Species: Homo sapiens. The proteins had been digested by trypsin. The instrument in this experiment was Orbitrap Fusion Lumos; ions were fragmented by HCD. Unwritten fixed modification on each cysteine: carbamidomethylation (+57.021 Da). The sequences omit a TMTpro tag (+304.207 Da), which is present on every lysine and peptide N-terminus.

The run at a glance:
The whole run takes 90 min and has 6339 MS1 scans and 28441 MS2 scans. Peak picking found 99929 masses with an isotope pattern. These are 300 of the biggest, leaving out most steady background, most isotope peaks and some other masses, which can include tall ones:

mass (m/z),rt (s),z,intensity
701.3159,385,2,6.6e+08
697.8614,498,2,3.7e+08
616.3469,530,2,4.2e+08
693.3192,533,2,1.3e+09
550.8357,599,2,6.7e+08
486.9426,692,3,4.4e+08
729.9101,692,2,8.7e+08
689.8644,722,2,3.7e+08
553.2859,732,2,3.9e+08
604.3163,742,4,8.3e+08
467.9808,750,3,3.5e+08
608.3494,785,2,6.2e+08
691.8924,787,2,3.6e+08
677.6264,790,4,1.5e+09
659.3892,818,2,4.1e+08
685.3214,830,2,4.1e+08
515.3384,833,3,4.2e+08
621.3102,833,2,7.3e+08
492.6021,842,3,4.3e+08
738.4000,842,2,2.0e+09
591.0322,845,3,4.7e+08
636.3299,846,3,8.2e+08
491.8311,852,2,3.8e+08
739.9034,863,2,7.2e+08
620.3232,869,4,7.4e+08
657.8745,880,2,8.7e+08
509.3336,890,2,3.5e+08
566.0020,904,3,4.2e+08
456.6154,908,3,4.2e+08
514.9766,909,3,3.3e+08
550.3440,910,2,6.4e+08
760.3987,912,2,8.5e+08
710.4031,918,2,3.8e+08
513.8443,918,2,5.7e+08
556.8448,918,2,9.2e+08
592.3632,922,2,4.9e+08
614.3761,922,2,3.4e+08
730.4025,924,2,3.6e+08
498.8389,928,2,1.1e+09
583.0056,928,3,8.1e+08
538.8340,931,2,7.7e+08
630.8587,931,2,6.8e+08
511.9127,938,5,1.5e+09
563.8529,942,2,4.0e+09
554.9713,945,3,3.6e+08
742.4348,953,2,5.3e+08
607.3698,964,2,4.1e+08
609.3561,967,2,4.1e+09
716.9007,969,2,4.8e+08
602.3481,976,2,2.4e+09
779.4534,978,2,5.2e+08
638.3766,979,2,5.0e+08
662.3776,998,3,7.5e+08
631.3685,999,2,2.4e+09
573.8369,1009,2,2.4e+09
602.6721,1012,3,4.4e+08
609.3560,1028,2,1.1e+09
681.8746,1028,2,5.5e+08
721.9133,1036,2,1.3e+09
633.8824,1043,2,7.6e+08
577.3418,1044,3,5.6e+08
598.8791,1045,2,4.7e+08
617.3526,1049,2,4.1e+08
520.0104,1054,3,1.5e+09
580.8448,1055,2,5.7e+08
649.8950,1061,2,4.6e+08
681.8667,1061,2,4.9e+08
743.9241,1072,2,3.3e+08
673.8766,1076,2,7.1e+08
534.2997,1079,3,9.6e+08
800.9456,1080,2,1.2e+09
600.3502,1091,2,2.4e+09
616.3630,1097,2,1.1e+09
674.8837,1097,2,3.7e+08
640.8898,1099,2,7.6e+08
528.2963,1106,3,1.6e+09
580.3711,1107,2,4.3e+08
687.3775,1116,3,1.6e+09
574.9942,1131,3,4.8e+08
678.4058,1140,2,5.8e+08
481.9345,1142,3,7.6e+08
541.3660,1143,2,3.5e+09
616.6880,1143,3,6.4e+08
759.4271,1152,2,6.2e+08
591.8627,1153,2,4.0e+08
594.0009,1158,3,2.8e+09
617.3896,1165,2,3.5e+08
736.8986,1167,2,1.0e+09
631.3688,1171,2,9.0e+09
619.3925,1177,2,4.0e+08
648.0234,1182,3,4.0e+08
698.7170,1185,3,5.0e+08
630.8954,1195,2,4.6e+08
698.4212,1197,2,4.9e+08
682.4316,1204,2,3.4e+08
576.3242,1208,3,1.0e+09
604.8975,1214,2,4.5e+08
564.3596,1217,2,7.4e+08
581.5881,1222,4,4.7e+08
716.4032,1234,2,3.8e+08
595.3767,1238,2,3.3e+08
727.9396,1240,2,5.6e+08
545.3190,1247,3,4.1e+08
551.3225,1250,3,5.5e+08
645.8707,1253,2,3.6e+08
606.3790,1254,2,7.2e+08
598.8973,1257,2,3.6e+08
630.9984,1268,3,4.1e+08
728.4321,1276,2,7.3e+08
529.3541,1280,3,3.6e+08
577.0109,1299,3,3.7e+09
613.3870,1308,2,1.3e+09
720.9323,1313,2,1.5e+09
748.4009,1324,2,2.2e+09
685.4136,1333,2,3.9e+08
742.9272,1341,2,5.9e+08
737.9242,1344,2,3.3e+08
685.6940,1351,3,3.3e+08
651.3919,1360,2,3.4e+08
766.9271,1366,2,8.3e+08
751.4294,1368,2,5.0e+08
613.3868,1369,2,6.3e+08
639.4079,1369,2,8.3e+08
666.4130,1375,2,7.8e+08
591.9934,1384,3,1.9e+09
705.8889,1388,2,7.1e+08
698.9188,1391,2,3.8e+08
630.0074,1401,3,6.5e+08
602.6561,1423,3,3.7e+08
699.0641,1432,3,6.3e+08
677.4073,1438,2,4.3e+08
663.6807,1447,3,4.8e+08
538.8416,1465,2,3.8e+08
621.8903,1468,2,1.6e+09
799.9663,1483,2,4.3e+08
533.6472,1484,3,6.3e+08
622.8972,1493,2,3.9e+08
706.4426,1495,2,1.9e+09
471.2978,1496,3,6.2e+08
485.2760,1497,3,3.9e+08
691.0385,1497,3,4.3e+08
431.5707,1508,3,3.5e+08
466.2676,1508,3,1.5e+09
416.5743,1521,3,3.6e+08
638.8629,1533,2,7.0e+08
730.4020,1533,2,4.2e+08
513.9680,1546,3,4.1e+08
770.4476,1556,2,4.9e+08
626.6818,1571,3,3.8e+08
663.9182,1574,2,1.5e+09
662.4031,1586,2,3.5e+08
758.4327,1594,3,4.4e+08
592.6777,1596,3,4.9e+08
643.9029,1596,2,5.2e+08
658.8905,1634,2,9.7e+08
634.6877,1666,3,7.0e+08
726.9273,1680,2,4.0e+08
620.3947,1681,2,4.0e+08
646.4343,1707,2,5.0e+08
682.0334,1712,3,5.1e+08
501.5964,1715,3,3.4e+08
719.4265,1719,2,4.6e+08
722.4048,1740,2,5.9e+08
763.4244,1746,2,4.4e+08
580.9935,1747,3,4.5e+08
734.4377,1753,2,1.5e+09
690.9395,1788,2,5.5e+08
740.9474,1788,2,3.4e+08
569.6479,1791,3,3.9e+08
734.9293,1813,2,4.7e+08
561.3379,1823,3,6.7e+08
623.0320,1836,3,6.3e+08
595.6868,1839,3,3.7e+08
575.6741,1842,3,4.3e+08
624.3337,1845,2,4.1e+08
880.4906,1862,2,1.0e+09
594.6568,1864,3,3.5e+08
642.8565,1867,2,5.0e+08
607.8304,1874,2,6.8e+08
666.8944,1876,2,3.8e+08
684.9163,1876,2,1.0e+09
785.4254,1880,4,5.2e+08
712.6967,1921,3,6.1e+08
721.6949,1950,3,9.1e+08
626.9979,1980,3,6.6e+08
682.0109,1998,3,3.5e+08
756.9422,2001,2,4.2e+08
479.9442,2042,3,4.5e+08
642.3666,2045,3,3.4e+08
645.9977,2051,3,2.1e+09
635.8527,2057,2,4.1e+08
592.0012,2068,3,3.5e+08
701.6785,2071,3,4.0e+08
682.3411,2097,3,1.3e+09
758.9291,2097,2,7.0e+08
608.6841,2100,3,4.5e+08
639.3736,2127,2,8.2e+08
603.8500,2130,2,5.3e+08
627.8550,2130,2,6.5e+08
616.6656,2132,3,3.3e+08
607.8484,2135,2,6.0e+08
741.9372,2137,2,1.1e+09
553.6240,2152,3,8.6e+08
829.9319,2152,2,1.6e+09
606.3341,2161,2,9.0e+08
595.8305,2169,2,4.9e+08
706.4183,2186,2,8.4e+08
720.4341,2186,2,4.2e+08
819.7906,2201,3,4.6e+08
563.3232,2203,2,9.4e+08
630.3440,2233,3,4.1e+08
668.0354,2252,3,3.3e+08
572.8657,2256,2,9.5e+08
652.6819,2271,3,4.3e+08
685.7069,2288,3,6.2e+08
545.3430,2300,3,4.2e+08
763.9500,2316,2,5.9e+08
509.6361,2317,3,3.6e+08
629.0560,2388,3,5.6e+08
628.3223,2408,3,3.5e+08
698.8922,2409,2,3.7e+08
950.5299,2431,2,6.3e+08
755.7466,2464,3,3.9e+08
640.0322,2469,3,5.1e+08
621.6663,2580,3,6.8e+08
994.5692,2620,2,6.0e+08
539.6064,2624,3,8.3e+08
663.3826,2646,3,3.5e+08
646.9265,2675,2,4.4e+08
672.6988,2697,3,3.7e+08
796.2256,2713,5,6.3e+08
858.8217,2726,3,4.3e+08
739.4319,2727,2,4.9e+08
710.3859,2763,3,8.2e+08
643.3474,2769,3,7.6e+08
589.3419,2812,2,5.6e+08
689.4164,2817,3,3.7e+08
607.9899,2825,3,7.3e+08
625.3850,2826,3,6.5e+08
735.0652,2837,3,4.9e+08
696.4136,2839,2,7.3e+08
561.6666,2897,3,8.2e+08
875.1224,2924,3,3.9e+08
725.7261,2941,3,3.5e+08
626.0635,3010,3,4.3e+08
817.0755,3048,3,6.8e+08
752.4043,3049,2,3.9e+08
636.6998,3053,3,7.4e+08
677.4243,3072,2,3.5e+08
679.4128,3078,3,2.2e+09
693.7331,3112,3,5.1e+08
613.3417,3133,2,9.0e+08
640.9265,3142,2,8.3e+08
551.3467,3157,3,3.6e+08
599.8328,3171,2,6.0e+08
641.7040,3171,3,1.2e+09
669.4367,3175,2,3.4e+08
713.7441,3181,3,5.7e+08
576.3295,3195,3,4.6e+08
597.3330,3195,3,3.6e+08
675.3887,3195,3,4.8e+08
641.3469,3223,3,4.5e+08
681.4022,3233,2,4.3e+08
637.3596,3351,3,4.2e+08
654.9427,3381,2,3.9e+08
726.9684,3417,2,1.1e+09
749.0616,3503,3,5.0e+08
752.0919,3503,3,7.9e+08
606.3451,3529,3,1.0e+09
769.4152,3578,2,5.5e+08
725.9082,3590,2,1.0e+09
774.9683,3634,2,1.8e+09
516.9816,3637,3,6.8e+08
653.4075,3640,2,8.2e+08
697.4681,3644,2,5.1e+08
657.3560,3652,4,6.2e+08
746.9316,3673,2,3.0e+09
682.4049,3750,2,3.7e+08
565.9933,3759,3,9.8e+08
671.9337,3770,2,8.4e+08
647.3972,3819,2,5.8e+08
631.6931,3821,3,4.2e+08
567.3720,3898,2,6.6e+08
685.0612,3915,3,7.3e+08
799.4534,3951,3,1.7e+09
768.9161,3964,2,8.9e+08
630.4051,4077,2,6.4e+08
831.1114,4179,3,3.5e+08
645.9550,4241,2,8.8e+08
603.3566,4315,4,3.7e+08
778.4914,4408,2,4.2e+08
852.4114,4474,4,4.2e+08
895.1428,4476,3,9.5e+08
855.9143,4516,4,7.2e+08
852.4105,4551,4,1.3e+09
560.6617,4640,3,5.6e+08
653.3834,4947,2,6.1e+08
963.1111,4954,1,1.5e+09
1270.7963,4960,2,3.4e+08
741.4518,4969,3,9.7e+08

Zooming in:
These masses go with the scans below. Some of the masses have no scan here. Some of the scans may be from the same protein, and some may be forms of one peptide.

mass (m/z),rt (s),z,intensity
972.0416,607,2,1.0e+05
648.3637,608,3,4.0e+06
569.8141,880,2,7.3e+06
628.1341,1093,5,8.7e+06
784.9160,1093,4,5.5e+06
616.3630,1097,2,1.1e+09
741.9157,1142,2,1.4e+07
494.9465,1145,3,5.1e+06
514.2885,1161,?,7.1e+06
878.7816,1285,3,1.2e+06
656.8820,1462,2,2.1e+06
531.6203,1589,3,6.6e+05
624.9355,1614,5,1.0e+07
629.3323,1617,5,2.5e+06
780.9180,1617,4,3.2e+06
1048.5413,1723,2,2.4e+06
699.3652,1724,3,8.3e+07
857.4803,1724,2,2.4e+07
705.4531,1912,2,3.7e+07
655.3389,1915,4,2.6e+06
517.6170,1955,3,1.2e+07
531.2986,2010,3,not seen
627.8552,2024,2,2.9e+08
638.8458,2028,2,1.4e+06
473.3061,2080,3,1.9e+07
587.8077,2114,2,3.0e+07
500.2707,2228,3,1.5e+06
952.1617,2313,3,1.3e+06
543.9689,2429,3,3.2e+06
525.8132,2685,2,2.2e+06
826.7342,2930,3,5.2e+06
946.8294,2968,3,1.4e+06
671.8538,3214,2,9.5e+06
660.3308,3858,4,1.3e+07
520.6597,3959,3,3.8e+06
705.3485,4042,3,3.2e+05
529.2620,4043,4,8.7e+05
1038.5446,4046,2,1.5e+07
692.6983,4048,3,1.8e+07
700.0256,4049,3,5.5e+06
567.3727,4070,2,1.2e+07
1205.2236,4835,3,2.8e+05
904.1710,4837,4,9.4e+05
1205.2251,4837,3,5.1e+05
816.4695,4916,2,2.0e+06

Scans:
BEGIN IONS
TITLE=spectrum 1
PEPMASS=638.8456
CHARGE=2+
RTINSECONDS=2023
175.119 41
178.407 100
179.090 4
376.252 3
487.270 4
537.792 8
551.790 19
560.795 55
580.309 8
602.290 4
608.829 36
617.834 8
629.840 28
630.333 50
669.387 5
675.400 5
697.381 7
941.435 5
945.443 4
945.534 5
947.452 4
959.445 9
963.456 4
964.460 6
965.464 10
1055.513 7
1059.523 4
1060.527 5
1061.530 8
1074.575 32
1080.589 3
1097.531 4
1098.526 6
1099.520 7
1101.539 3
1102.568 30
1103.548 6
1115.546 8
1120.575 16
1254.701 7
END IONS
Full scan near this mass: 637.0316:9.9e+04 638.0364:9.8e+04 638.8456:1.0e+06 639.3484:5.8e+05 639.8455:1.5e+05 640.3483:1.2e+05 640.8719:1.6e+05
What it could be: unassigned

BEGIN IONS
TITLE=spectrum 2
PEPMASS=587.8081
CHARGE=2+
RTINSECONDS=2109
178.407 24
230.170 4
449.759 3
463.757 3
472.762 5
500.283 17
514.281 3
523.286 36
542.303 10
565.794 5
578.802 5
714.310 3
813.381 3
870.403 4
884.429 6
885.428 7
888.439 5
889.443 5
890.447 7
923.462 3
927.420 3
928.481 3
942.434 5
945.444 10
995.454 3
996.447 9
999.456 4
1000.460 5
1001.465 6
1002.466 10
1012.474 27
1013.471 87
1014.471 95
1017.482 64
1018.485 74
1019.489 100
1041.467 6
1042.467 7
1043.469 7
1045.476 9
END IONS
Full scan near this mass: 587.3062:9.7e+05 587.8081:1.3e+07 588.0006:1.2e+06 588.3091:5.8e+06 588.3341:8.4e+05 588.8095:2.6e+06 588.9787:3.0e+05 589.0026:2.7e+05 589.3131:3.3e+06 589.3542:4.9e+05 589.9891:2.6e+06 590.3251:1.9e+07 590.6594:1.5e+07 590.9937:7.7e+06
What it could be: {"GVAVLCTE, carrying a sodium ion in place of a proton (+21.982 Da) at an undetermined site": "40%", "something else": "60%"}
From: Cytoplasmic dynein 1 heavy chain 1 (DYNC1H1, Q14204), if the peptide is right
Labelled peaks:
714.310,y6
813.381,y7
578.802,precursor-H2O^2

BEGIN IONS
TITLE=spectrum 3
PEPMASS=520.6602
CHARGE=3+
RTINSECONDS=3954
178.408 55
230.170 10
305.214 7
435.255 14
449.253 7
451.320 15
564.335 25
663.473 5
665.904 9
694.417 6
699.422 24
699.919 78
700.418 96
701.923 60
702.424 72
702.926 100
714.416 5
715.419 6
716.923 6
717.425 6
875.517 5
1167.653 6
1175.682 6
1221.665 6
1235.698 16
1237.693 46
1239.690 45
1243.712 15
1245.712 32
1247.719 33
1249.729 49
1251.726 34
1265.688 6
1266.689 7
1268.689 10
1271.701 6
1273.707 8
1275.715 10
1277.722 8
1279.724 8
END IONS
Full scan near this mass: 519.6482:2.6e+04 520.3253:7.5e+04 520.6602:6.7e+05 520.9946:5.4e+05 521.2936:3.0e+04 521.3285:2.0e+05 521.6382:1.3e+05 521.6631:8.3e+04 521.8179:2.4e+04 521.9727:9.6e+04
What it could be: no reliable match

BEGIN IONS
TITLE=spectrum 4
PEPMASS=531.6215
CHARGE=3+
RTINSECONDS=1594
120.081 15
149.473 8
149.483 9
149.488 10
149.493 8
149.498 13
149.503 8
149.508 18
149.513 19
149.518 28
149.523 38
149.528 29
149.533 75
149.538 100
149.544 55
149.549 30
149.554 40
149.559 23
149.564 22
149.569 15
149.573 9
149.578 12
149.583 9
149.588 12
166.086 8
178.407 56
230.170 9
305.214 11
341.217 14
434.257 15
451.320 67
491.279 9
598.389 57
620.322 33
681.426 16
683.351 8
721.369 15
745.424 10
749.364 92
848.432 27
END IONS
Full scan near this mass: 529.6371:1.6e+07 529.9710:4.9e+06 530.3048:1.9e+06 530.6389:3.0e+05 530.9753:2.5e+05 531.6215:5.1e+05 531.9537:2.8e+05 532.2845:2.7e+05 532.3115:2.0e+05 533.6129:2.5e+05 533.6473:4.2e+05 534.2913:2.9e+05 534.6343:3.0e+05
What it could be: {"EGEEVM(ox)FK": "99%"}
From: Cytoplasmic dynein 1 heavy chain 1 (DYNC1H1, Q14204)
Labelled peaks:
451.320,y1
598.389,y2
745.424,y3
434.257,b1
491.279,b2
620.322,b3
749.364,b4
848.432,b5
681.426,y3-CH4SO
721.369,a4
120.081,F immonium
305.214,whole tag

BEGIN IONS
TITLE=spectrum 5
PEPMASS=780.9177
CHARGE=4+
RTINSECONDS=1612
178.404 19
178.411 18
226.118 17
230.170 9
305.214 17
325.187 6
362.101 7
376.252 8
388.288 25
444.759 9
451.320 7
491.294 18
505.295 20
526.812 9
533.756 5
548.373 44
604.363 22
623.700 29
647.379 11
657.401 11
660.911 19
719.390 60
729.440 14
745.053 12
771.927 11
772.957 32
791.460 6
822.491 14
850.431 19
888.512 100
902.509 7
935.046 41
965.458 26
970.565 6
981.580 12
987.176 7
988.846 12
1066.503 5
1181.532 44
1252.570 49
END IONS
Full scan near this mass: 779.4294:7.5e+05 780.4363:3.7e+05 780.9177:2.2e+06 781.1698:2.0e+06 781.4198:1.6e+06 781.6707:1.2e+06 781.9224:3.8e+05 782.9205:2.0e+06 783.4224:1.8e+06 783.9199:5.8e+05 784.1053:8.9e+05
What it could be: {"AEVDMDTDAPQVSHKPGGEPK": "99%"}
From: Cytoplasmic dynein 1 heavy chain 1 (DYNC1H1, Q14204)
Labelled peaks:
451.320,y1
548.373,y2
791.460,y5
888.512,y6
444.759,y6^2
660.911,y7^2
729.440,y8^2
772.957,y9^2
822.491,y10^2
935.046,y12^2
623.700,y12^3
970.565,y13^2
647.379,y13^3
376.252,b1
505.295,b2
604.363,b3
719.390,b4
850.431,b5
965.458,b6
1066.503,b7
1181.532,b8
1252.570,b9
745.053,b15^3
226.118,PQ internal
325.187,PQV internal
362.101,DMD internal
657.401,SHK internal
981.580,PQVSHK internal
305.214,whole tag

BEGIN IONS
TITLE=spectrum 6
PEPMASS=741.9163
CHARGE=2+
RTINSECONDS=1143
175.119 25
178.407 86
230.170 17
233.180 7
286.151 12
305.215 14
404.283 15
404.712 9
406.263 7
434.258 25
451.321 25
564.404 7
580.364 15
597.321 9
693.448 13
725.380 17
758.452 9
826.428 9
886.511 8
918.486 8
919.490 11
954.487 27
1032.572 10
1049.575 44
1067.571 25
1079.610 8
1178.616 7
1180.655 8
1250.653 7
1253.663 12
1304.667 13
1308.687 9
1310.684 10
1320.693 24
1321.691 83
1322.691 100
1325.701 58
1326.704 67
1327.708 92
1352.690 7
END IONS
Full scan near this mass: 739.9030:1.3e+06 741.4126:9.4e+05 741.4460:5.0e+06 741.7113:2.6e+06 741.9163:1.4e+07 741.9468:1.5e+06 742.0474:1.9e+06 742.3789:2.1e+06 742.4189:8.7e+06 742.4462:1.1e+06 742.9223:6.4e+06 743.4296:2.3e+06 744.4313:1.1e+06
What it could be: {"EYQTQLIQR": "99%"}
From: Cytoplasmic dynein 1 heavy chain 1 (DYNC1H1, Q14204)
Labelled peaks:
175.119,y1
758.452,y6
886.511,y7
1049.575,y8
434.258,b1
597.321,b2
725.380,b3
826.428,b4
954.487,b5
1067.571,b6
1180.655,b7
286.151,y2-NH3
406.263,a1
305.215,whole tag

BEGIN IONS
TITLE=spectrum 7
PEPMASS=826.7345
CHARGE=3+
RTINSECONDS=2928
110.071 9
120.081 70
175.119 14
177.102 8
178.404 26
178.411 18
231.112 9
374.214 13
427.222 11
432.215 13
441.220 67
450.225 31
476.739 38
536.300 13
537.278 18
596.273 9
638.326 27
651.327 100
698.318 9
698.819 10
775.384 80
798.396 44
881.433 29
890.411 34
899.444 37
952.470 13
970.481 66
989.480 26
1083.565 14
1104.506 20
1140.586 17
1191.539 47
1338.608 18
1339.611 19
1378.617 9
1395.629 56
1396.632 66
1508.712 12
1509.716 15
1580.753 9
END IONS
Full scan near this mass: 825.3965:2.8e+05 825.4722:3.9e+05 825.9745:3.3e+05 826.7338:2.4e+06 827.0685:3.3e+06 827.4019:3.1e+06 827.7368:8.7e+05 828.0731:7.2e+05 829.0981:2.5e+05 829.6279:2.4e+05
What it could be: {"SGSDFTALGFSDVDHTYAQR": "99%"}
From: Muskelin (MKLN1, Q9UL63)
Labelled peaks:
175.119,y1
374.214,y3
537.278,y4
638.326,y5
775.384,y6
890.411,y7
989.480,y8
1104.506,y9
1191.539,y10
596.273,y10^2
1338.608,y11
1395.629,y12
698.318,y12^2
1508.712,y13
536.300,b3
651.327,b4
798.396,b5
899.444,b6
970.481,b7
1083.565,b8
1140.586,b9
881.433,b6-H2O
952.470,b7-H2O
110.071,H immonium
120.081,F immonium
698.819,y12^2 13C
1339.611,y11 13C
1396.632,y12 13C
1509.716,y13 13C

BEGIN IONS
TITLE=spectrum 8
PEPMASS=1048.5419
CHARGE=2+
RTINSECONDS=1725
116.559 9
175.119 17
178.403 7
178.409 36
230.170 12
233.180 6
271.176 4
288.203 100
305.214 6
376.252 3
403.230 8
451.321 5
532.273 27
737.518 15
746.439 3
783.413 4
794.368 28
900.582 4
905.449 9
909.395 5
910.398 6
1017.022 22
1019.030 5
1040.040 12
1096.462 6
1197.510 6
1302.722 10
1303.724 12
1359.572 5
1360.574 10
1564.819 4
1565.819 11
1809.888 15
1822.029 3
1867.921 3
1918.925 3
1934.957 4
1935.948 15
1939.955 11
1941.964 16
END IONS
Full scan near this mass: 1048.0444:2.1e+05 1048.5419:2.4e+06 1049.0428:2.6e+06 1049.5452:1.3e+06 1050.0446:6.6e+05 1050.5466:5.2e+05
What it could be: {"KYTGEDFDEDLR": "99%"}
From: Cytoplasmic dynein 1 heavy chain 1 (DYNC1H1, Q14204)
Labelled peaks:
175.119,y1
288.203,y2
403.230,y3
532.273,y4
794.368,y6
909.395,y7
1359.572,y11
737.518,b1
900.582,b2
1302.722,b6
1564.819,b8
271.176,y2-NH3
1040.040,precursor-NH3^2
305.214,whole tag
1303.724,b6 13C

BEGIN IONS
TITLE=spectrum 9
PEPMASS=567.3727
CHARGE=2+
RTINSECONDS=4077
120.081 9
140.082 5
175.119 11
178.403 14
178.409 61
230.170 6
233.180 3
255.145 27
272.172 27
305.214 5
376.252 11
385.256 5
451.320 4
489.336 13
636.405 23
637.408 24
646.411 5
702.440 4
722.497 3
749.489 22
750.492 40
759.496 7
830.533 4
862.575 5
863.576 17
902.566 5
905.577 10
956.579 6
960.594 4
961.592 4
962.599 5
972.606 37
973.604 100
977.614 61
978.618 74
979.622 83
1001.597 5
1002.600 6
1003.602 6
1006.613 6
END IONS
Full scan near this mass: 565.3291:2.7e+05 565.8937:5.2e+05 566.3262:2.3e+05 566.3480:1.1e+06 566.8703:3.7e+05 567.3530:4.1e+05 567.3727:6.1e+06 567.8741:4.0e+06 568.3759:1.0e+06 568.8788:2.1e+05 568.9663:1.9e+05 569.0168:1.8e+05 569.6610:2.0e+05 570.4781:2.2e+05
What it could be: {"ALFLIPR": "98%"}
From: TRAF2 and NCK-interacting protein kinase (TNIK, Q9UKE5) (or a close relative)
Labelled peaks:
175.119,y1
272.172,y2
385.256,y3
376.252,b1
489.336,b2
636.405,b3
749.489,b4
862.575,b5
255.145,y2-NH3
120.081,F immonium
305.214,whole tag

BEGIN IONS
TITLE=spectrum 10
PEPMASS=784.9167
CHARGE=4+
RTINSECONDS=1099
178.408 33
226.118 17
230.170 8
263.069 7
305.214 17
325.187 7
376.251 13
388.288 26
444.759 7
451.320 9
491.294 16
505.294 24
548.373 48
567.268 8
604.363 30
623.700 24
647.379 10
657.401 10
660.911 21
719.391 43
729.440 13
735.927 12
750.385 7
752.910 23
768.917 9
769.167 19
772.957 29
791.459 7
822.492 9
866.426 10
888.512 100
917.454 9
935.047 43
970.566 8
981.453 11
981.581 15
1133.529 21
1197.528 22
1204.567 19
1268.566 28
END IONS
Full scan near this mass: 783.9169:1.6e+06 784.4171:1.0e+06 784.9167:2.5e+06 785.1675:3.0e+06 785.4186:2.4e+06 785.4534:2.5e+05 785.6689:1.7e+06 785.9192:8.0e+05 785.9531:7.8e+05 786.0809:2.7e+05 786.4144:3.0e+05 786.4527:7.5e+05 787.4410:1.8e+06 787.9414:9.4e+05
Against scan 5, this peptide measures about 16.00 Da heavier. Shared peaks include scan 5's y7^2, y8^2, y9^2, y10^2, y12^2, y12^3, y13^2 and y13^3. Moved by the same mass, divided by the ion's charge: scan 5's b5 to 866.426, b6 to 981.453, b8 to 1197.528, b9 to 1268.566, b15^3 to 750.385.
What it could be: {"AEVDM(ox)DTDAPQVSHKPGGEPK": "99%"}
From: Cytoplasmic dynein 1 heavy chain 1 (DYNC1H1, Q14204)
Labelled peaks:
451.320,y1
548.373,y2
791.459,y5
888.512,y6
444.759,y6^2
660.911,y7^2
729.440,y8^2
772.957,y9^2
822.492,y10^2
935.047,y12^2
623.700,y12^3
970.566,y13^2
647.379,y13^3
376.251,b1
505.294,b2
604.363,b3
719.391,b4
866.426,b5
981.453,b6
1197.528,b8
1268.566,b9
750.385,b15^3
917.454,b6-CH4SO
1133.529,b8-CH4SO
1204.567,b9-CH4SO
768.917,precursor-CH4SO^4
226.118,PQ internal
263.069,DM(ox) internal
325.187,PQV internal
657.401,SHK internal
981.581,PQVSHK internal
305.214,whole tag
769.167,precursor-CH4SO^4 13C

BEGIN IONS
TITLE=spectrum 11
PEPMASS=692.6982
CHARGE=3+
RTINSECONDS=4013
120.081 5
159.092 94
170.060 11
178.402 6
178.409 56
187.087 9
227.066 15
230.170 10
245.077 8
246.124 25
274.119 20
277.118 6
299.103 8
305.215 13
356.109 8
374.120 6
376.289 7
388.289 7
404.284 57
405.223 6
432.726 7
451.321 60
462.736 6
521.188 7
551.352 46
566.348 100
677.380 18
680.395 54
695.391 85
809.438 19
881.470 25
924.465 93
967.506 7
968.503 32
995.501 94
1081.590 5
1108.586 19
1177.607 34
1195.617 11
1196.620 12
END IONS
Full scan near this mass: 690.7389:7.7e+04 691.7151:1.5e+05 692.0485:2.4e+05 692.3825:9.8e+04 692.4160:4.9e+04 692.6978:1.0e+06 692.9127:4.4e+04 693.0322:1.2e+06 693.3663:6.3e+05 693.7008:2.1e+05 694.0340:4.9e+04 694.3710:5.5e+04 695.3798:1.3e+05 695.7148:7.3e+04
What it could be: {"VFEEDALSWEDK": "99%"}
From: Cytoplasmic dynein 1 heavy chain 1 (DYNC1H1, Q14204)
Labelled peaks:
451.321,y1
566.348,y2
695.391,y3
881.470,y4
968.503,y5
1081.590,y6
404.284,b1
551.352,b2
680.395,b3
809.438,b4
924.465,b5
995.501,b6
1108.586,b7
1195.617,b8
677.380,y3-H2O
432.726,y4-NH3^2
1177.607,b8-H2O
376.289,a1
967.506,a6
227.066,ED-H2O internal
245.077,ED internal
246.124,SW-CO internal
274.119,SW internal
277.118,FE internal
356.109,EED-H2O internal
374.120,EED internal
521.188,FEED internal
120.081,F immonium
159.092,W immonium
305.215,whole tag
1196.620,b8 13C

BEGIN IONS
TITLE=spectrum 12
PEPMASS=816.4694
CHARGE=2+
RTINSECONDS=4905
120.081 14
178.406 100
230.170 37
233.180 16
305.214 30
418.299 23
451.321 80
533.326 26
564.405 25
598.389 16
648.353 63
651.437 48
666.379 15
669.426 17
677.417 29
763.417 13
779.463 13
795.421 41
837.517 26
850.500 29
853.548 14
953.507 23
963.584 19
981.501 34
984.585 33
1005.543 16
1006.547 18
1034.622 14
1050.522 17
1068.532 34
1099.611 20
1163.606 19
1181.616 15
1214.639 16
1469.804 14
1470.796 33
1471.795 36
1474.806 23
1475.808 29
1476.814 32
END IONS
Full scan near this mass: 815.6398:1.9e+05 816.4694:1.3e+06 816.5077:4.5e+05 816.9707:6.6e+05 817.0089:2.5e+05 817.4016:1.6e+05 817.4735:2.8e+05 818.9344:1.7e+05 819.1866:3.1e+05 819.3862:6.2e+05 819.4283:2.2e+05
What it could be: {"LDDFWSLK": "99%"}
From: Muskelin (MKLN1, Q9UL63)
Labelled peaks:
451.321,y1
564.405,y2
651.437,y3
837.517,y4
984.585,y5
1099.611,y6
1214.639,y7
418.299,b1
533.326,b2
648.353,b3
795.421,b4
981.501,b5
1068.532,b6
1181.616,b7
1050.522,b6-H2O
1163.606,b7-H2O
953.507,a5
120.081,F immonium
305.214,whole tag

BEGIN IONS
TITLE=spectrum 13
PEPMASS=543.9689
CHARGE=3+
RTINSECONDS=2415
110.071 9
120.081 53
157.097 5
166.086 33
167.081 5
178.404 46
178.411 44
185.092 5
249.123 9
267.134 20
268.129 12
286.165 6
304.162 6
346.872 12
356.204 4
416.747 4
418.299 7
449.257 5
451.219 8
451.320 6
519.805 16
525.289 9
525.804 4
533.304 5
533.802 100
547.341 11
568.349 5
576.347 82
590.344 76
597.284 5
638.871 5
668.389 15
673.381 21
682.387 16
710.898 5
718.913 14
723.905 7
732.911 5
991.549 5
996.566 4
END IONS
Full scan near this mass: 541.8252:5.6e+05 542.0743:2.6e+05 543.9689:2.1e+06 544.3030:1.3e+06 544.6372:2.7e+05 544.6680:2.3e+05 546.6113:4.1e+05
What it could be: {"LEERPHLPSTF": "99%"}
From: CCR4-NOT transcription complex subunit 2 (CNOT2, Q9NZN8)
Labelled peaks:
166.086,y1
267.134,y2
451.219,y4
418.299,b1
547.341,b2
416.747,b4^2
533.802,b6^2
590.344,b7^2
638.871,b8^2
682.387,b9^2
732.911,b10^2
249.123,y2-H2O
525.289,b6-NH3^2
673.381,b9-H2O^2
723.905,b10-H2O^2
157.097,PS-CO internal
167.081,PS-H2O internal
185.092,PS internal
110.071,H immonium
120.081,F immonium

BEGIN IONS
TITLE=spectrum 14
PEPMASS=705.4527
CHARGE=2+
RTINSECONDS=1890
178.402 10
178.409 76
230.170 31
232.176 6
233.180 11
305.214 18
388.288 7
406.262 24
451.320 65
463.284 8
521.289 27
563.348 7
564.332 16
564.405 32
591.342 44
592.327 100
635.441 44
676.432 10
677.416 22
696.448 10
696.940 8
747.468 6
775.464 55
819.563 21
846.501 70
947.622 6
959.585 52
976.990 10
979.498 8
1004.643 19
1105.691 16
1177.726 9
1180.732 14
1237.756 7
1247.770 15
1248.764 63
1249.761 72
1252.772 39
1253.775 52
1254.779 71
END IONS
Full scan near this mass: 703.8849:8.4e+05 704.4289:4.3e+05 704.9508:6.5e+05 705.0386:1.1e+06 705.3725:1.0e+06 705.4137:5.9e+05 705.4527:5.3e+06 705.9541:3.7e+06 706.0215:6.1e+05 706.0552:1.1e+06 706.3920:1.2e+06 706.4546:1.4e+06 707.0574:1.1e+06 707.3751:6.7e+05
What it could be: {"TGQLAAIK": "99%"}
From: TRAF2 and NCK-interacting protein kinase (TNIK, Q9UKE5) (or a close relative)
Labelled peaks:
451.320,y1
564.405,y2
635.441,y3
819.563,y5
947.622,y6
1004.643,y7
406.262,b1
463.284,b2
591.342,b3
775.464,b5
846.501,b6
959.585,b7
563.348,a3
747.468,a5
696.448,precursor-H2O^2
696.940,precursor-NH3^2
305.214,whole tag

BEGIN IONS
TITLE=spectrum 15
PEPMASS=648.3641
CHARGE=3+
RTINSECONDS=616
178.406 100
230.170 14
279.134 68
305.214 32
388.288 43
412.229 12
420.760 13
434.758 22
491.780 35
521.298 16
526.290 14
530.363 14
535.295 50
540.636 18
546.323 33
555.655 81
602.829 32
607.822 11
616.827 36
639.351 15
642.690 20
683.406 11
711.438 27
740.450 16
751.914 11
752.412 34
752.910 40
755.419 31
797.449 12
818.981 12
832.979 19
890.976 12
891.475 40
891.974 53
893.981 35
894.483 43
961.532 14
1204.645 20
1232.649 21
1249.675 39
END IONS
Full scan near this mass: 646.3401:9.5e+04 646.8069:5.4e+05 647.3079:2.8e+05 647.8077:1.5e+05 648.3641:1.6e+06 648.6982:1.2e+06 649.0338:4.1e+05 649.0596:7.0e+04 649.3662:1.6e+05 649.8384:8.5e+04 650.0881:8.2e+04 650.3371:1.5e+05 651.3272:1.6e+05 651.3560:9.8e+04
What it could be: {"R(me2)GGHQNSYKPY": "85%", "something else": "15%"}
From: Heterogeneous nuclear ribonucleoprotein D0 (HNRNPD, Q14103)
Labelled peaks:
279.134,y2
711.438,y3
961.532,y5
740.450,b4
434.758,b5^2
491.780,b6^2
535.295,b7^2
1232.649,b8
616.827,b8^2
832.979,b9^2
526.290,b7-H2O^2
607.822,b8-H2O^2
1204.645,a8
642.690,precursor-NH3^3
683.406,SYK internal
797.449,NSYK internal
305.214,whole tag

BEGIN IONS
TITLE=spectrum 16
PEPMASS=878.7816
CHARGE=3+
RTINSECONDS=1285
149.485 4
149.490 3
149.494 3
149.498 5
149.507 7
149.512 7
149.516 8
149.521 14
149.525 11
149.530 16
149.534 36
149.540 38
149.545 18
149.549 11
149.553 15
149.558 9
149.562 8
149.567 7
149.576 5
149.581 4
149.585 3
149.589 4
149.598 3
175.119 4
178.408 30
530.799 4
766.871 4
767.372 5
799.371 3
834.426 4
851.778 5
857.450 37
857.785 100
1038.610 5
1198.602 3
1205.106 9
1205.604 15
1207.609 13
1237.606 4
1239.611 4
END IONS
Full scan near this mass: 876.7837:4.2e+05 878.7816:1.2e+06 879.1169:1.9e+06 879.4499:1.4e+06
What it could be: {"GKEDEGEEAASPM(ox)LQIQR + a sodium ion in place of a proton (+21.982 Da) (site open)": "40%", "something else": "60%"}
From: Cytoplasmic dynein 1 heavy chain 1 (DYNC1H1, Q14204), if the peptide is right
Labelled peaks:
175.119,y1
1038.610,b4
857.450,precursor-CH4SO^3
857.785,precursor-CH4SO^3 13C

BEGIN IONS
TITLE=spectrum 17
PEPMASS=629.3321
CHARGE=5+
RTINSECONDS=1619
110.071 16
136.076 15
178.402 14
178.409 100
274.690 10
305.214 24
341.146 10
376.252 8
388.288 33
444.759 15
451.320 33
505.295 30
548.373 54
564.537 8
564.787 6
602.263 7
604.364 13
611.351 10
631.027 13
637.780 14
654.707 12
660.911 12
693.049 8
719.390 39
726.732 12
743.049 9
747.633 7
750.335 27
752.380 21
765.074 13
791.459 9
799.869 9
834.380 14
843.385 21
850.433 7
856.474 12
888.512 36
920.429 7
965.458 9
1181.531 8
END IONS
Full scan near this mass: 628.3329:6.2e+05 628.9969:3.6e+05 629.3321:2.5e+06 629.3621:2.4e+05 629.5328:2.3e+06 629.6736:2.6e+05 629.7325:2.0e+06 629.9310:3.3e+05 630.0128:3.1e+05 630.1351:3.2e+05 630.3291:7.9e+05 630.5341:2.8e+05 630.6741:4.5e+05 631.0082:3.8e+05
What it could be: no peptide assigned

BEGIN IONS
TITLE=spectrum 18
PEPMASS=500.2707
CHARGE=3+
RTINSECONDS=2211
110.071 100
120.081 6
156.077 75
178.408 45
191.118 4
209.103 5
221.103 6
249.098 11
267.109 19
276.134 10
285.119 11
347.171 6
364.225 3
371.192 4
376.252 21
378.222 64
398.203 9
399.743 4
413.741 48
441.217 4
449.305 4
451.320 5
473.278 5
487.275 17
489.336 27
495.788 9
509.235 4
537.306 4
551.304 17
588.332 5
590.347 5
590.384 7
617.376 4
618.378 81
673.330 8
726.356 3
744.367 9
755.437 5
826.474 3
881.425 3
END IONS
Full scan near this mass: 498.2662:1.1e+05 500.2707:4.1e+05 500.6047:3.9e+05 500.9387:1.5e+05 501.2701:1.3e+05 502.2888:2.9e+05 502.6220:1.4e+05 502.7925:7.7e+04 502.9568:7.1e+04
What it could be: {"ALEHAFQLEH": "99%"}
From: Cytoplasmic dynein 1 heavy chain 1 (DYNC1H1, Q14204)
Labelled peaks:
156.077,y1
285.119,y2
398.203,y3
673.330,y5
744.367,y6
881.425,y7
441.217,y7^2
376.252,b1
489.336,b2
618.378,b3
755.437,b4
378.222,b4^2
826.474,b5
413.741,b5^2
487.275,b6^2
551.304,b7^2
267.109,y2-H2O
509.235,y4-NH3
726.356,y6-H2O
590.384,a3
209.103,HA internal
276.134,FQ internal
347.171,AFQ internal
371.192,QLE internal
110.071,H immonium
120.081,F immonium

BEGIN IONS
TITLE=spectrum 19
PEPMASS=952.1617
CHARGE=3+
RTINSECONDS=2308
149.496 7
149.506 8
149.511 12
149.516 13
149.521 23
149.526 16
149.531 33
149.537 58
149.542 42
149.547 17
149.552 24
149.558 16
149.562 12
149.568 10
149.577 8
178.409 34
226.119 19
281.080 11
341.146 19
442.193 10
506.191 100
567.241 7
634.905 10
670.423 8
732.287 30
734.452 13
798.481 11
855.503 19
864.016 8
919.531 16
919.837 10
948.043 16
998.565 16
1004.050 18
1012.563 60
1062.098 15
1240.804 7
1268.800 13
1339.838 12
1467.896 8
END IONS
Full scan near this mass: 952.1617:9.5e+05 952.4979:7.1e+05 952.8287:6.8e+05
What it could be: {"VLRPQVTAVAQQNQGEVPEPQDM(ox)": "98%"}
From: Cytoplasmic dynein 1 heavy chain 1 (DYNC1H1, Q14204)
Labelled peaks:
281.080,y2
506.191,y4
732.287,y6
1268.800,b9
634.905,b9^2
1339.838,b10
670.423,b10^2
1467.896,b11
734.452,b11^2
798.481,b12^2
855.503,b13^2
919.531,b14^2
948.043,b15^2
1012.563,b16^2
1062.098,b17^2
442.193,y4-CH4SO
1004.050,b16-NH3^2
1240.804,a9
226.119,PQ internal
341.146,PQD internal
567.241,PEPQD internal

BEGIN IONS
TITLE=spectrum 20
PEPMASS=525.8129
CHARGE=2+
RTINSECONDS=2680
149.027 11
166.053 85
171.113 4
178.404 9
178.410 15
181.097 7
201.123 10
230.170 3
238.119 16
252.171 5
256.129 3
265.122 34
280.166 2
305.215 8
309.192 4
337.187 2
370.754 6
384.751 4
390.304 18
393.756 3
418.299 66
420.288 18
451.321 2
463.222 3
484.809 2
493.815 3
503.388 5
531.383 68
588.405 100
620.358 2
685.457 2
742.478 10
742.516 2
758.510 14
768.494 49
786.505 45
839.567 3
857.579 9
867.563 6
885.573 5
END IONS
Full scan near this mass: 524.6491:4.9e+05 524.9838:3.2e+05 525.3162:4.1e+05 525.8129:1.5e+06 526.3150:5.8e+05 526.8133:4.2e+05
What it could be: {"LLGPTVM(ox)": "99%"}
From: Protein KRI1 homolog (KRI1, Q8N9T8)
Labelled peaks:
166.053,y1
265.122,y2
463.222,y4
418.299,b1
531.383,b2
588.405,b3
685.457,b4
786.505,b5
885.573,b6
201.123,y2-CH4SO
768.494,b5-H2O
867.563,b6-H2O
390.304,a1
503.388,a2
758.510,a5
857.579,a6
493.815,precursor-CH4SO^2
171.113,LG internal
238.119,GPT-H2O internal
256.129,GPT internal
305.215,whole tag

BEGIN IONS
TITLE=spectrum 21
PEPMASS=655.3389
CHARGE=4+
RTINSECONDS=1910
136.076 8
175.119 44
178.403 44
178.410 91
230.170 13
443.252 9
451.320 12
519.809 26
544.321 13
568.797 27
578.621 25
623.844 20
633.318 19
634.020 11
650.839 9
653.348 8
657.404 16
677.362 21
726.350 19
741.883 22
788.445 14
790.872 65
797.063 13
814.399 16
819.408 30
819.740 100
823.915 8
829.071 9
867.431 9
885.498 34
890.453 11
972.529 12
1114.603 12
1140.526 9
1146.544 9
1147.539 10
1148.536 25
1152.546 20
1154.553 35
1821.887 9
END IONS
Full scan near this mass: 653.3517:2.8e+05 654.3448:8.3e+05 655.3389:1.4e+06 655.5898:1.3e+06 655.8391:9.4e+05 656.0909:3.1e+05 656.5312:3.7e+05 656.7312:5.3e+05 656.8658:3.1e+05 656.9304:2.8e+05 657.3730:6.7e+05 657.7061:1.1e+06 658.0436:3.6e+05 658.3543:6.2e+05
What it could be: {"GKEDEGEEAASPMLQIQR + a sodium ion in place of a proton (+21.982 Da) (site open)": "90%"}
From: Cytoplasmic dynein 1 heavy chain 1 (DYNC1H1, Q14204)
Labelled peaks:
175.119,y1
544.321,y4
657.404,y5
788.445,y6
885.498,y7
443.252,y7^2
972.529,y8
1114.603,y10
633.318,y11^2
726.350,y13^2
790.872,y14^2
519.809,b4^2
677.362,b7^2
823.915,b10^2
867.431,b11^2
650.839,precursor-H2O^4

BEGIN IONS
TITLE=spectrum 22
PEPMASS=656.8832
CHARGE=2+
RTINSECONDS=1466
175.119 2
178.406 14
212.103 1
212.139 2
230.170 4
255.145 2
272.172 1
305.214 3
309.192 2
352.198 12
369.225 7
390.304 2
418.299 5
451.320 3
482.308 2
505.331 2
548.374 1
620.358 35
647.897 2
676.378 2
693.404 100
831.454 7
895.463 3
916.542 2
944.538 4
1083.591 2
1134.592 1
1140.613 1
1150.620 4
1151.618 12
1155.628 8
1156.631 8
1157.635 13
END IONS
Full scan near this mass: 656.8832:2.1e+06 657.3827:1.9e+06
What it could be: {"ISDPNLPPR": "99%"}
From: TRAF2 and NCK-interacting protein kinase (TNIK, Q9UKE5)
Labelled peaks:
175.119,y1
272.172,y2
369.225,y3
482.308,y4
693.404,y6
895.463,y8
418.299,b1
505.331,b2
620.358,b3
831.454,b5
944.538,b6
255.145,y2-NH3
352.198,y3-NH3
676.378,y6-NH3
390.304,a1
916.542,a6
212.103,PN internal
305.214,whole tag

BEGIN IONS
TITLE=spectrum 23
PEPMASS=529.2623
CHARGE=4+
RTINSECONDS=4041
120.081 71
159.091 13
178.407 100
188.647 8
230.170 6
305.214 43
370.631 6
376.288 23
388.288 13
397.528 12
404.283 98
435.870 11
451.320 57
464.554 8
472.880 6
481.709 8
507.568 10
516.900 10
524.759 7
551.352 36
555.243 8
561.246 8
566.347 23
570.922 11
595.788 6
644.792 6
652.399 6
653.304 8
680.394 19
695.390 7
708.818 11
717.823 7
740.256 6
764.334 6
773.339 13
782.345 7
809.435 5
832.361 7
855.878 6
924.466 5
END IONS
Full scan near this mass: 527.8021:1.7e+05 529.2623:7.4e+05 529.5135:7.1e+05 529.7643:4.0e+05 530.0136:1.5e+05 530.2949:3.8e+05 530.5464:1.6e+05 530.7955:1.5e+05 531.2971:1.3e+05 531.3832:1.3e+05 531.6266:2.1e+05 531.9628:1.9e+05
Against scan 11, the neutral mass is about 37.95 Da heavier. Recurring here: that scan's b1, b2, b3, b4, b5, y1 and y2.
What it could be: {"VFEEDALSWEDK with a calcium ion in place of two protons (+37.947 Da); the site is not settled": "90%"}
From: Cytoplasmic dynein 1 heavy chain 1 (DYNC1H1, Q14204)
Labelled peaks:
451.320,y1
566.347,y2
595.788,y7^2
653.304,y8^2
717.823,y9^2
782.345,y10^2
855.878,y11^2
404.283,b1
551.352,b2
680.394,b3
809.435,b4
924.466,b5
644.792,y8-NH3^2
708.818,y9-H2O^2
773.339,y10-H2O^2
376.288,a1
652.399,a3
524.759,precursor-H2O^4
120.081,F immonium
159.091,W immonium
305.214,whole tag

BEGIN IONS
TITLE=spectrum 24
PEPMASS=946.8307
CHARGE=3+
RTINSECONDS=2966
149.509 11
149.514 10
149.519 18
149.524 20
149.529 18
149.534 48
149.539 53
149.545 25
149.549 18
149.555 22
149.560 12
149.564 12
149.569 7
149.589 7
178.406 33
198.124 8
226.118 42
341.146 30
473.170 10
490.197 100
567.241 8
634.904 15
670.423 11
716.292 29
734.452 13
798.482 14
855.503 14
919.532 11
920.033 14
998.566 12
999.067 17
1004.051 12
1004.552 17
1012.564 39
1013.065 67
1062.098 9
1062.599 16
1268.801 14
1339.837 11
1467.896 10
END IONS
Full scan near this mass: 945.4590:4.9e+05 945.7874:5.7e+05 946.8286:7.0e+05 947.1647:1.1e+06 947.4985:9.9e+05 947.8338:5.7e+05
Against scan 19, the neutral mass is about 15.99 Da lighter. Shared peaks include scan 19's b10^2, b11, b11^2, b12^2, b13^2, b14^2, b16^2 and b17^2. Shifted by that mass: scan 19's y4 to 490.197, y6 to 716.292.
What it could be: {"VLRPQVTAVAQQNQGEVPEPQDM": "90%"}
From: Cytoplasmic dynein 1 heavy chain 1 (DYNC1H1, Q14204)
Labelled peaks:
490.197,y4
716.292,y6
1268.801,b9
634.904,b9^2
1339.837,b10
670.423,b10^2
1467.896,b11
734.452,b11^2
798.482,b12^2
855.503,b13^2
919.532,b14^2
1012.564,b16^2
1062.098,b17^2
473.170,y4-NH3
1004.051,b16-NH3^2
341.146,PQD internal
567.241,PEPQD internal
920.033,b14^2 13C
1004.552,b16-NH3^2 13C
1013.065,b16^2 13C
1062.599,b17^2 13C

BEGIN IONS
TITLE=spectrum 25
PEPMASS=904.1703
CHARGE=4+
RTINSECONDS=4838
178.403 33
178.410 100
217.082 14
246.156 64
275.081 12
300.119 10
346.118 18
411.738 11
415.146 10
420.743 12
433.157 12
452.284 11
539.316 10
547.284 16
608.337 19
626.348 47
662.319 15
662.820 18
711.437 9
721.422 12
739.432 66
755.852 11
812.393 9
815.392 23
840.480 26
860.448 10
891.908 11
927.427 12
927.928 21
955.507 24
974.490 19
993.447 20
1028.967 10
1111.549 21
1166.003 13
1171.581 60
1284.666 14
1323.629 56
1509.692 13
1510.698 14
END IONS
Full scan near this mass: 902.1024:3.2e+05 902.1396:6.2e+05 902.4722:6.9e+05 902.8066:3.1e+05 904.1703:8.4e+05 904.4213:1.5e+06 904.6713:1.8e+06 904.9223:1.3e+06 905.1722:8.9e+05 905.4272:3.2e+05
What it could be: {"FSSITDTDICNAMACLGEPDHNEALSVDAR": "99%"}
From: DNA topoisomerase 3-beta-1 (TOP3B, O95985)
Labelled peaks:
246.156,y2
547.284,y5
860.448,y8
974.490,y9
1111.549,y10
1323.629,y12
662.319,y12^2
1509.692,y14
891.908,y16^2
927.427,y17^2
452.284,b1
539.316,b2
626.348,b3
739.432,b4
840.480,b5
955.507,b6
1171.581,b8
1284.666,b9
608.337,b3-H2O
721.422,b4-H2O
711.437,a4
217.082,TD internal
275.081,CN internal
346.118,CNA internal
433.157,TDTD internal
662.820,y12^2 13C
927.928,y17^2 13C
1510.698,y14 13C

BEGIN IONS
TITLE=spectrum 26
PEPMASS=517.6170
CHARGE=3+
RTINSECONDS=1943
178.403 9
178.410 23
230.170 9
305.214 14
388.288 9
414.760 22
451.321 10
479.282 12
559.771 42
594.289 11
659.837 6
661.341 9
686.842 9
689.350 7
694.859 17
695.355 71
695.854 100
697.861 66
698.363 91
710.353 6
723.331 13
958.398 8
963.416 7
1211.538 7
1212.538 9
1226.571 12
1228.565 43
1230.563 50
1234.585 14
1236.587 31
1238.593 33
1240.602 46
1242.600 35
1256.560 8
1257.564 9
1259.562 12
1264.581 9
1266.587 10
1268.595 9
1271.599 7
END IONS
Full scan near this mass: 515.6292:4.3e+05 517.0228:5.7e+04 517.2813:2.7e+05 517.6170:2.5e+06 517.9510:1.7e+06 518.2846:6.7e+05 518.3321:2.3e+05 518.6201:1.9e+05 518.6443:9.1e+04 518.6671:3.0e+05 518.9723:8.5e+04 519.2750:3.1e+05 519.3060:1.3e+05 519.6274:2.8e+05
What it could be: unassigned

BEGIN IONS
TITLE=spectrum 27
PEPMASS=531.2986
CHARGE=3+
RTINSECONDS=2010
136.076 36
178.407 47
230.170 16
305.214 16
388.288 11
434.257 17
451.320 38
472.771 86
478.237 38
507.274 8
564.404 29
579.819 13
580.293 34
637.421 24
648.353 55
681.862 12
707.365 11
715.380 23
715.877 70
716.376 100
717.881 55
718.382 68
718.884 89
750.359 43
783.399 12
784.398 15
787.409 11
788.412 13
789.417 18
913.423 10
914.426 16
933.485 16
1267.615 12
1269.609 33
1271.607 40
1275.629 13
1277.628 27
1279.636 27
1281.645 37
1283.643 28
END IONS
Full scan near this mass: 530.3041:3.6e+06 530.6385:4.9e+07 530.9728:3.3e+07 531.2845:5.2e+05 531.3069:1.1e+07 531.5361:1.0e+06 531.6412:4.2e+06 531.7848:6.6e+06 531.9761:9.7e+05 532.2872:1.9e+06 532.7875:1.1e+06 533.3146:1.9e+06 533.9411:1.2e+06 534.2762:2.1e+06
What it could be: {"EVDGLDVSK with a sodium ion in place of a proton (+21.982 Da); the site is not settled": "90%"}
From: Cytoplasmic dynein 1 heavy chain 1 (DYNC1H1, Q14204)
Labelled peaks:
451.320,y1
637.421,y3
472.771,y6^2
579.819,y8^2
434.257,b1
648.353,b3
305.214,whole tag

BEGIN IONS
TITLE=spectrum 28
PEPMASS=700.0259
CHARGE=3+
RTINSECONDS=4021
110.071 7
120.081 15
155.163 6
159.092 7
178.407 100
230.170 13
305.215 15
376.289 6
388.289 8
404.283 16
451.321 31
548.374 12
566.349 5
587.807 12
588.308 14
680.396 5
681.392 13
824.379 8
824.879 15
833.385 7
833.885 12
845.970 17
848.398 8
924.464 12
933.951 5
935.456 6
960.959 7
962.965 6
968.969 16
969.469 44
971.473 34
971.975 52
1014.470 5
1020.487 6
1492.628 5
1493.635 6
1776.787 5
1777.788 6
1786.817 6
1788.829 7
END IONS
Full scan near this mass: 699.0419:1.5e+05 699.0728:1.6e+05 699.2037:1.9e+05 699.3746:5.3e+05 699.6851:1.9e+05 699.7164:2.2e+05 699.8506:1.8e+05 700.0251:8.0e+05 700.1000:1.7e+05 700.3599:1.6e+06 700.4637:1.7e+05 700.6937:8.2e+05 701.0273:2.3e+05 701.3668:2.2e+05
What it could be: {"VFEEDALSWEDK with a sodium ion in place of a proton (+21.982 Da) (unlocalised)": "40%", "something else": "60%"}
From: Cytoplasmic dynein 1 heavy chain 1 (DYNC1H1, Q14204), if the peptide is right
Labelled peaks:
451.321,y1
566.349,y2
587.807,y7^2
404.283,b1
680.396,b3
924.464,b5
376.289,a1
120.081,F immonium
159.092,W immonium
305.215,whole tag
588.308,y7^2 13C

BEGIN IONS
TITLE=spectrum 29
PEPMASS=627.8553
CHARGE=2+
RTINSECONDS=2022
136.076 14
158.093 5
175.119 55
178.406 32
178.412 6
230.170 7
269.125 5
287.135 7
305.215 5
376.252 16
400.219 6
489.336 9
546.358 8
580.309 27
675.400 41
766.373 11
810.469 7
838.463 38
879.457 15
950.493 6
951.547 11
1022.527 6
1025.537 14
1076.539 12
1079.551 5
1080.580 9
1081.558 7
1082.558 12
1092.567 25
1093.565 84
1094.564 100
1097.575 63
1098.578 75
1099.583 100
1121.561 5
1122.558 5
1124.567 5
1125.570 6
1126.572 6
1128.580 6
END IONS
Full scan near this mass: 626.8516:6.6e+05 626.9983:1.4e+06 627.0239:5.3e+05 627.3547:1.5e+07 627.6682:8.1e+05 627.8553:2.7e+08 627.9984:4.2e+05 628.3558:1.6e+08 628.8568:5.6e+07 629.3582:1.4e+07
What it could be: {"ALGEYLER": "99%"}
From: Cytoplasmic dynein 1 heavy chain 1 (DYNC1H1, Q14204)
Labelled peaks:
175.119,y1
580.309,y4
766.373,y6
879.457,y7
376.252,b1
489.336,b2
546.358,b3
675.400,b4
838.463,b5
951.547,b6
158.093,y1-NH3
287.135,y2-NH3
400.219,y3-NH3
810.469,a5
136.076,Y immonium
305.215,whole tag

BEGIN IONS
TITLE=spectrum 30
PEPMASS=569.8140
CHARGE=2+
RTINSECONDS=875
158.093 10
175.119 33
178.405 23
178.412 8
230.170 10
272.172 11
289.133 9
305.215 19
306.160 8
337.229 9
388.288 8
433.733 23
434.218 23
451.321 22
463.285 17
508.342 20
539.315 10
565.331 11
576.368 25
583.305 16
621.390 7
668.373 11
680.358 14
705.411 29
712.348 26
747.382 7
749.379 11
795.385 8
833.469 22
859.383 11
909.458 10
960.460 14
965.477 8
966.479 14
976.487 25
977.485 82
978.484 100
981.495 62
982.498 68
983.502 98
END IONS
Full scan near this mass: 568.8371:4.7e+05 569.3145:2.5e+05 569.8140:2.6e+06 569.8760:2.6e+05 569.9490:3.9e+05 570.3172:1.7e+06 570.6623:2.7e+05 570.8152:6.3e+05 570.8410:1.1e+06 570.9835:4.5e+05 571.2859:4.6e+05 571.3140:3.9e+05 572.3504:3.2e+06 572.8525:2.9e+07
What it could be: {"SALEQMR": "99%"}
From: Cytoplasmic dynein 1 heavy chain 1 (DYNC1H1, Q14204)
Labelled peaks:
175.119,y1
306.160,y2
434.218,y3
747.382,y6
463.285,b2
576.368,b3
705.411,b4
833.469,b5
158.093,y1-NH3
289.133,y2-NH3
305.215,whole tag

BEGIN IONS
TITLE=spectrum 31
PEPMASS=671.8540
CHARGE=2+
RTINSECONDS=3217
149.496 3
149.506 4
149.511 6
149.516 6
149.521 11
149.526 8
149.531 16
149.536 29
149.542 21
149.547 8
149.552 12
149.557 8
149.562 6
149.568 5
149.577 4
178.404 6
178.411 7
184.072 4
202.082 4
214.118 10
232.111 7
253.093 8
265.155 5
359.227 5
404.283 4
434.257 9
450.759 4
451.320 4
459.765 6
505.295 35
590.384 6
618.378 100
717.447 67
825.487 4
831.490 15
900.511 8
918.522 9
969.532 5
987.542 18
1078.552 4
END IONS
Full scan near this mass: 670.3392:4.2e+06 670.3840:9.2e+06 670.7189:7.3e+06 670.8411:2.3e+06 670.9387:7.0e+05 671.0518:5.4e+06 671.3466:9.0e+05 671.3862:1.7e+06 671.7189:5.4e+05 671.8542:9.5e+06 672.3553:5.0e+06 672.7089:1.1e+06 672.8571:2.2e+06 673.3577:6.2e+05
What it could be: {"EAIVNSCVF": "99%"}
From: Cytoplasmic dynein 1 heavy chain 1 (DYNC1H1, Q14204)
Labelled peaks:
265.155,y2
434.257,b1
505.295,b2
618.378,b3
717.447,b4
831.490,b5
918.522,b6
1078.552,b7
900.511,b6-H2O
590.384,a3
184.072,NS-H2O internal
202.082,NS internal
214.118,VN internal

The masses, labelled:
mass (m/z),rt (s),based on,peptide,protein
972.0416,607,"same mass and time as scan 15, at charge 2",R(me2)GGHQNSYKPY,HNRNPD
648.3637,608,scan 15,R(me2)GGHQNSYKPY,HNRNPD
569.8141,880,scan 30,SALEQMR,DYNC1H1
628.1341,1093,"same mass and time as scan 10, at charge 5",AEVDM(ox)DTDAPQVSHKPGGEPK,DYNC1H1
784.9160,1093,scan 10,AEVDM(ox)DTDAPQVSHKPGGEPK,DYNC1H1
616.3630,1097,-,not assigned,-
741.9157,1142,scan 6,EYQTQLIQR,DYNC1H1
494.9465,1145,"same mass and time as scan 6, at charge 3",EYQTQLIQR,DYNC1H1
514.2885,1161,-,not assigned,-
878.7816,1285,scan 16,"GKEDEGEEAASPM(ox)LQIQR and a sodium ion in place of a proton (+21.982 Da), position not fixed by the fragments (only a guess)","DYNC1H1, if the peptide is right"
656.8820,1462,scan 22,ISDPNLPPR,TNIK
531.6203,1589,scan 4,EGEEVM(ox)FK,DYNC1H1
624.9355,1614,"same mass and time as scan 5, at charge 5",AEVDMDTDAPQVSHKPGGEPK,DYNC1H1
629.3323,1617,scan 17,not assigned,-
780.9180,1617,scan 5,AEVDMDTDAPQVSHKPGGEPK,DYNC1H1
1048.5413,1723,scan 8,KYTGEDFDEDLR,DYNC1H1
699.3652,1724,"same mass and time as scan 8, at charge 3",KYTGEDFDEDLR,DYNC1H1
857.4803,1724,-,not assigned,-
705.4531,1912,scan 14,TGQLAAIK,TNIK (or a close relative)
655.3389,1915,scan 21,GKEDEGEEAASPMLQIQR + a sodium ion in place of a proton (+21.982 Da) (site open),DYNC1H1
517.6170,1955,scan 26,not assigned,-
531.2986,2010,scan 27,"EVDGLDVSK and a sodium ion in place of a proton (+21.982 Da), position not fixed by the fragments",DYNC1H1
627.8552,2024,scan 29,ALGEYLER,DYNC1H1
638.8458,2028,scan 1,not assigned,-
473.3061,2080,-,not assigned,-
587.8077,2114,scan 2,"GVAVLCTE and a sodium ion in place of a proton (+21.982 Da), position not fixed by the fragments (only a guess)","DYNC1H1, if the peptide is right"
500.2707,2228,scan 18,ALEHAFQLEH,DYNC1H1
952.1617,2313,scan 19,VLRPQVTAVAQQNQGEVPEPQDM(ox),DYNC1H1
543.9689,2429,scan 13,LEERPHLPSTF,CNOT2
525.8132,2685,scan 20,LLGPTVM(ox),KRI1
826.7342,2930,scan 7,SGSDFTALGFSDVDHTYAQR,MKLN1
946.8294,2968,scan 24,VLRPQVTAVAQQNQGEVPEPQDM,DYNC1H1
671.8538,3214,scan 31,EAIVNSCVF,DYNC1H1
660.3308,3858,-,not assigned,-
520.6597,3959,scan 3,not assigned,-
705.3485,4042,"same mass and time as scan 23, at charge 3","VFEEDALSWEDK and a calcium ion in place of two protons (+37.947 Da), position not fixed by the fragments",DYNC1H1
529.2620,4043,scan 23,VFEEDALSWEDK with a calcium ion in place of two protons (+37.947 Da) (unlocalised),DYNC1H1
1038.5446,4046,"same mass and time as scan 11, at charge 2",VFEEDALSWEDK,DYNC1H1
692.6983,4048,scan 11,VFEEDALSWEDK,DYNC1H1
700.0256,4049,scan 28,"VFEEDALSWEDK and a sodium ion in place of a proton (+21.982 Da), position not fixed by the fragments (only a guess)","DYNC1H1, if the peptide is right"
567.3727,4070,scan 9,ALFLIPR,TNIK (or a close relative)
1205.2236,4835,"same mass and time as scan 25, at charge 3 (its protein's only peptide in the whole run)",FSSITDTDICNAMACLGEPDHNEALSVDAR,TOP3B (rests on one peptide)
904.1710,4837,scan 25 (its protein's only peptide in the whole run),FSSITDTDICNAMACLGEPDHNEALSVDAR,TOP3B (rests on one peptide)
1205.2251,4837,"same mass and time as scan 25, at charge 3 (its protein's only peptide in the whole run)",FSSITDTDICNAMACLGEPDHNEALSVDAR,TOP3B (rests on one peptide)
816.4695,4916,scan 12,LDDFWSLK,MKLN1

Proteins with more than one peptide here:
- Scans 4, 5, 6, 8, 10, 11, 18, 19, 21, 23, 24, 27, 29, 30 and 31: 12 peptides of Cytoplasmic dynein 1 heavy chain 1 (DYNC1H1, Q14204). These scans cover residues 60-66, 483-505, 532-540, 603-611, 934-954, 1515-1526, 1614-1621, 1680-1687, 2400-2417, 2436-2445, 2966-2977 and 3141-3149 of its 4646 residues. Scans 2, 16 and 28 may belong here too.
- Scans 7 and 12: 2 peptides of Muskelin (MKLN1, Q9UL63). These scans cover residues 615-622 and 688-707 of its 735 residues.
- Scans 9, 14 and 22: 3 peptides of TRAF2 and NCK-interacting protein kinase (TNIK, Q9UKE5). These scans cover residues 47-54, 241-247 and 559-567 of its 1360 residues. 2 of the peptides could also come from a close relative.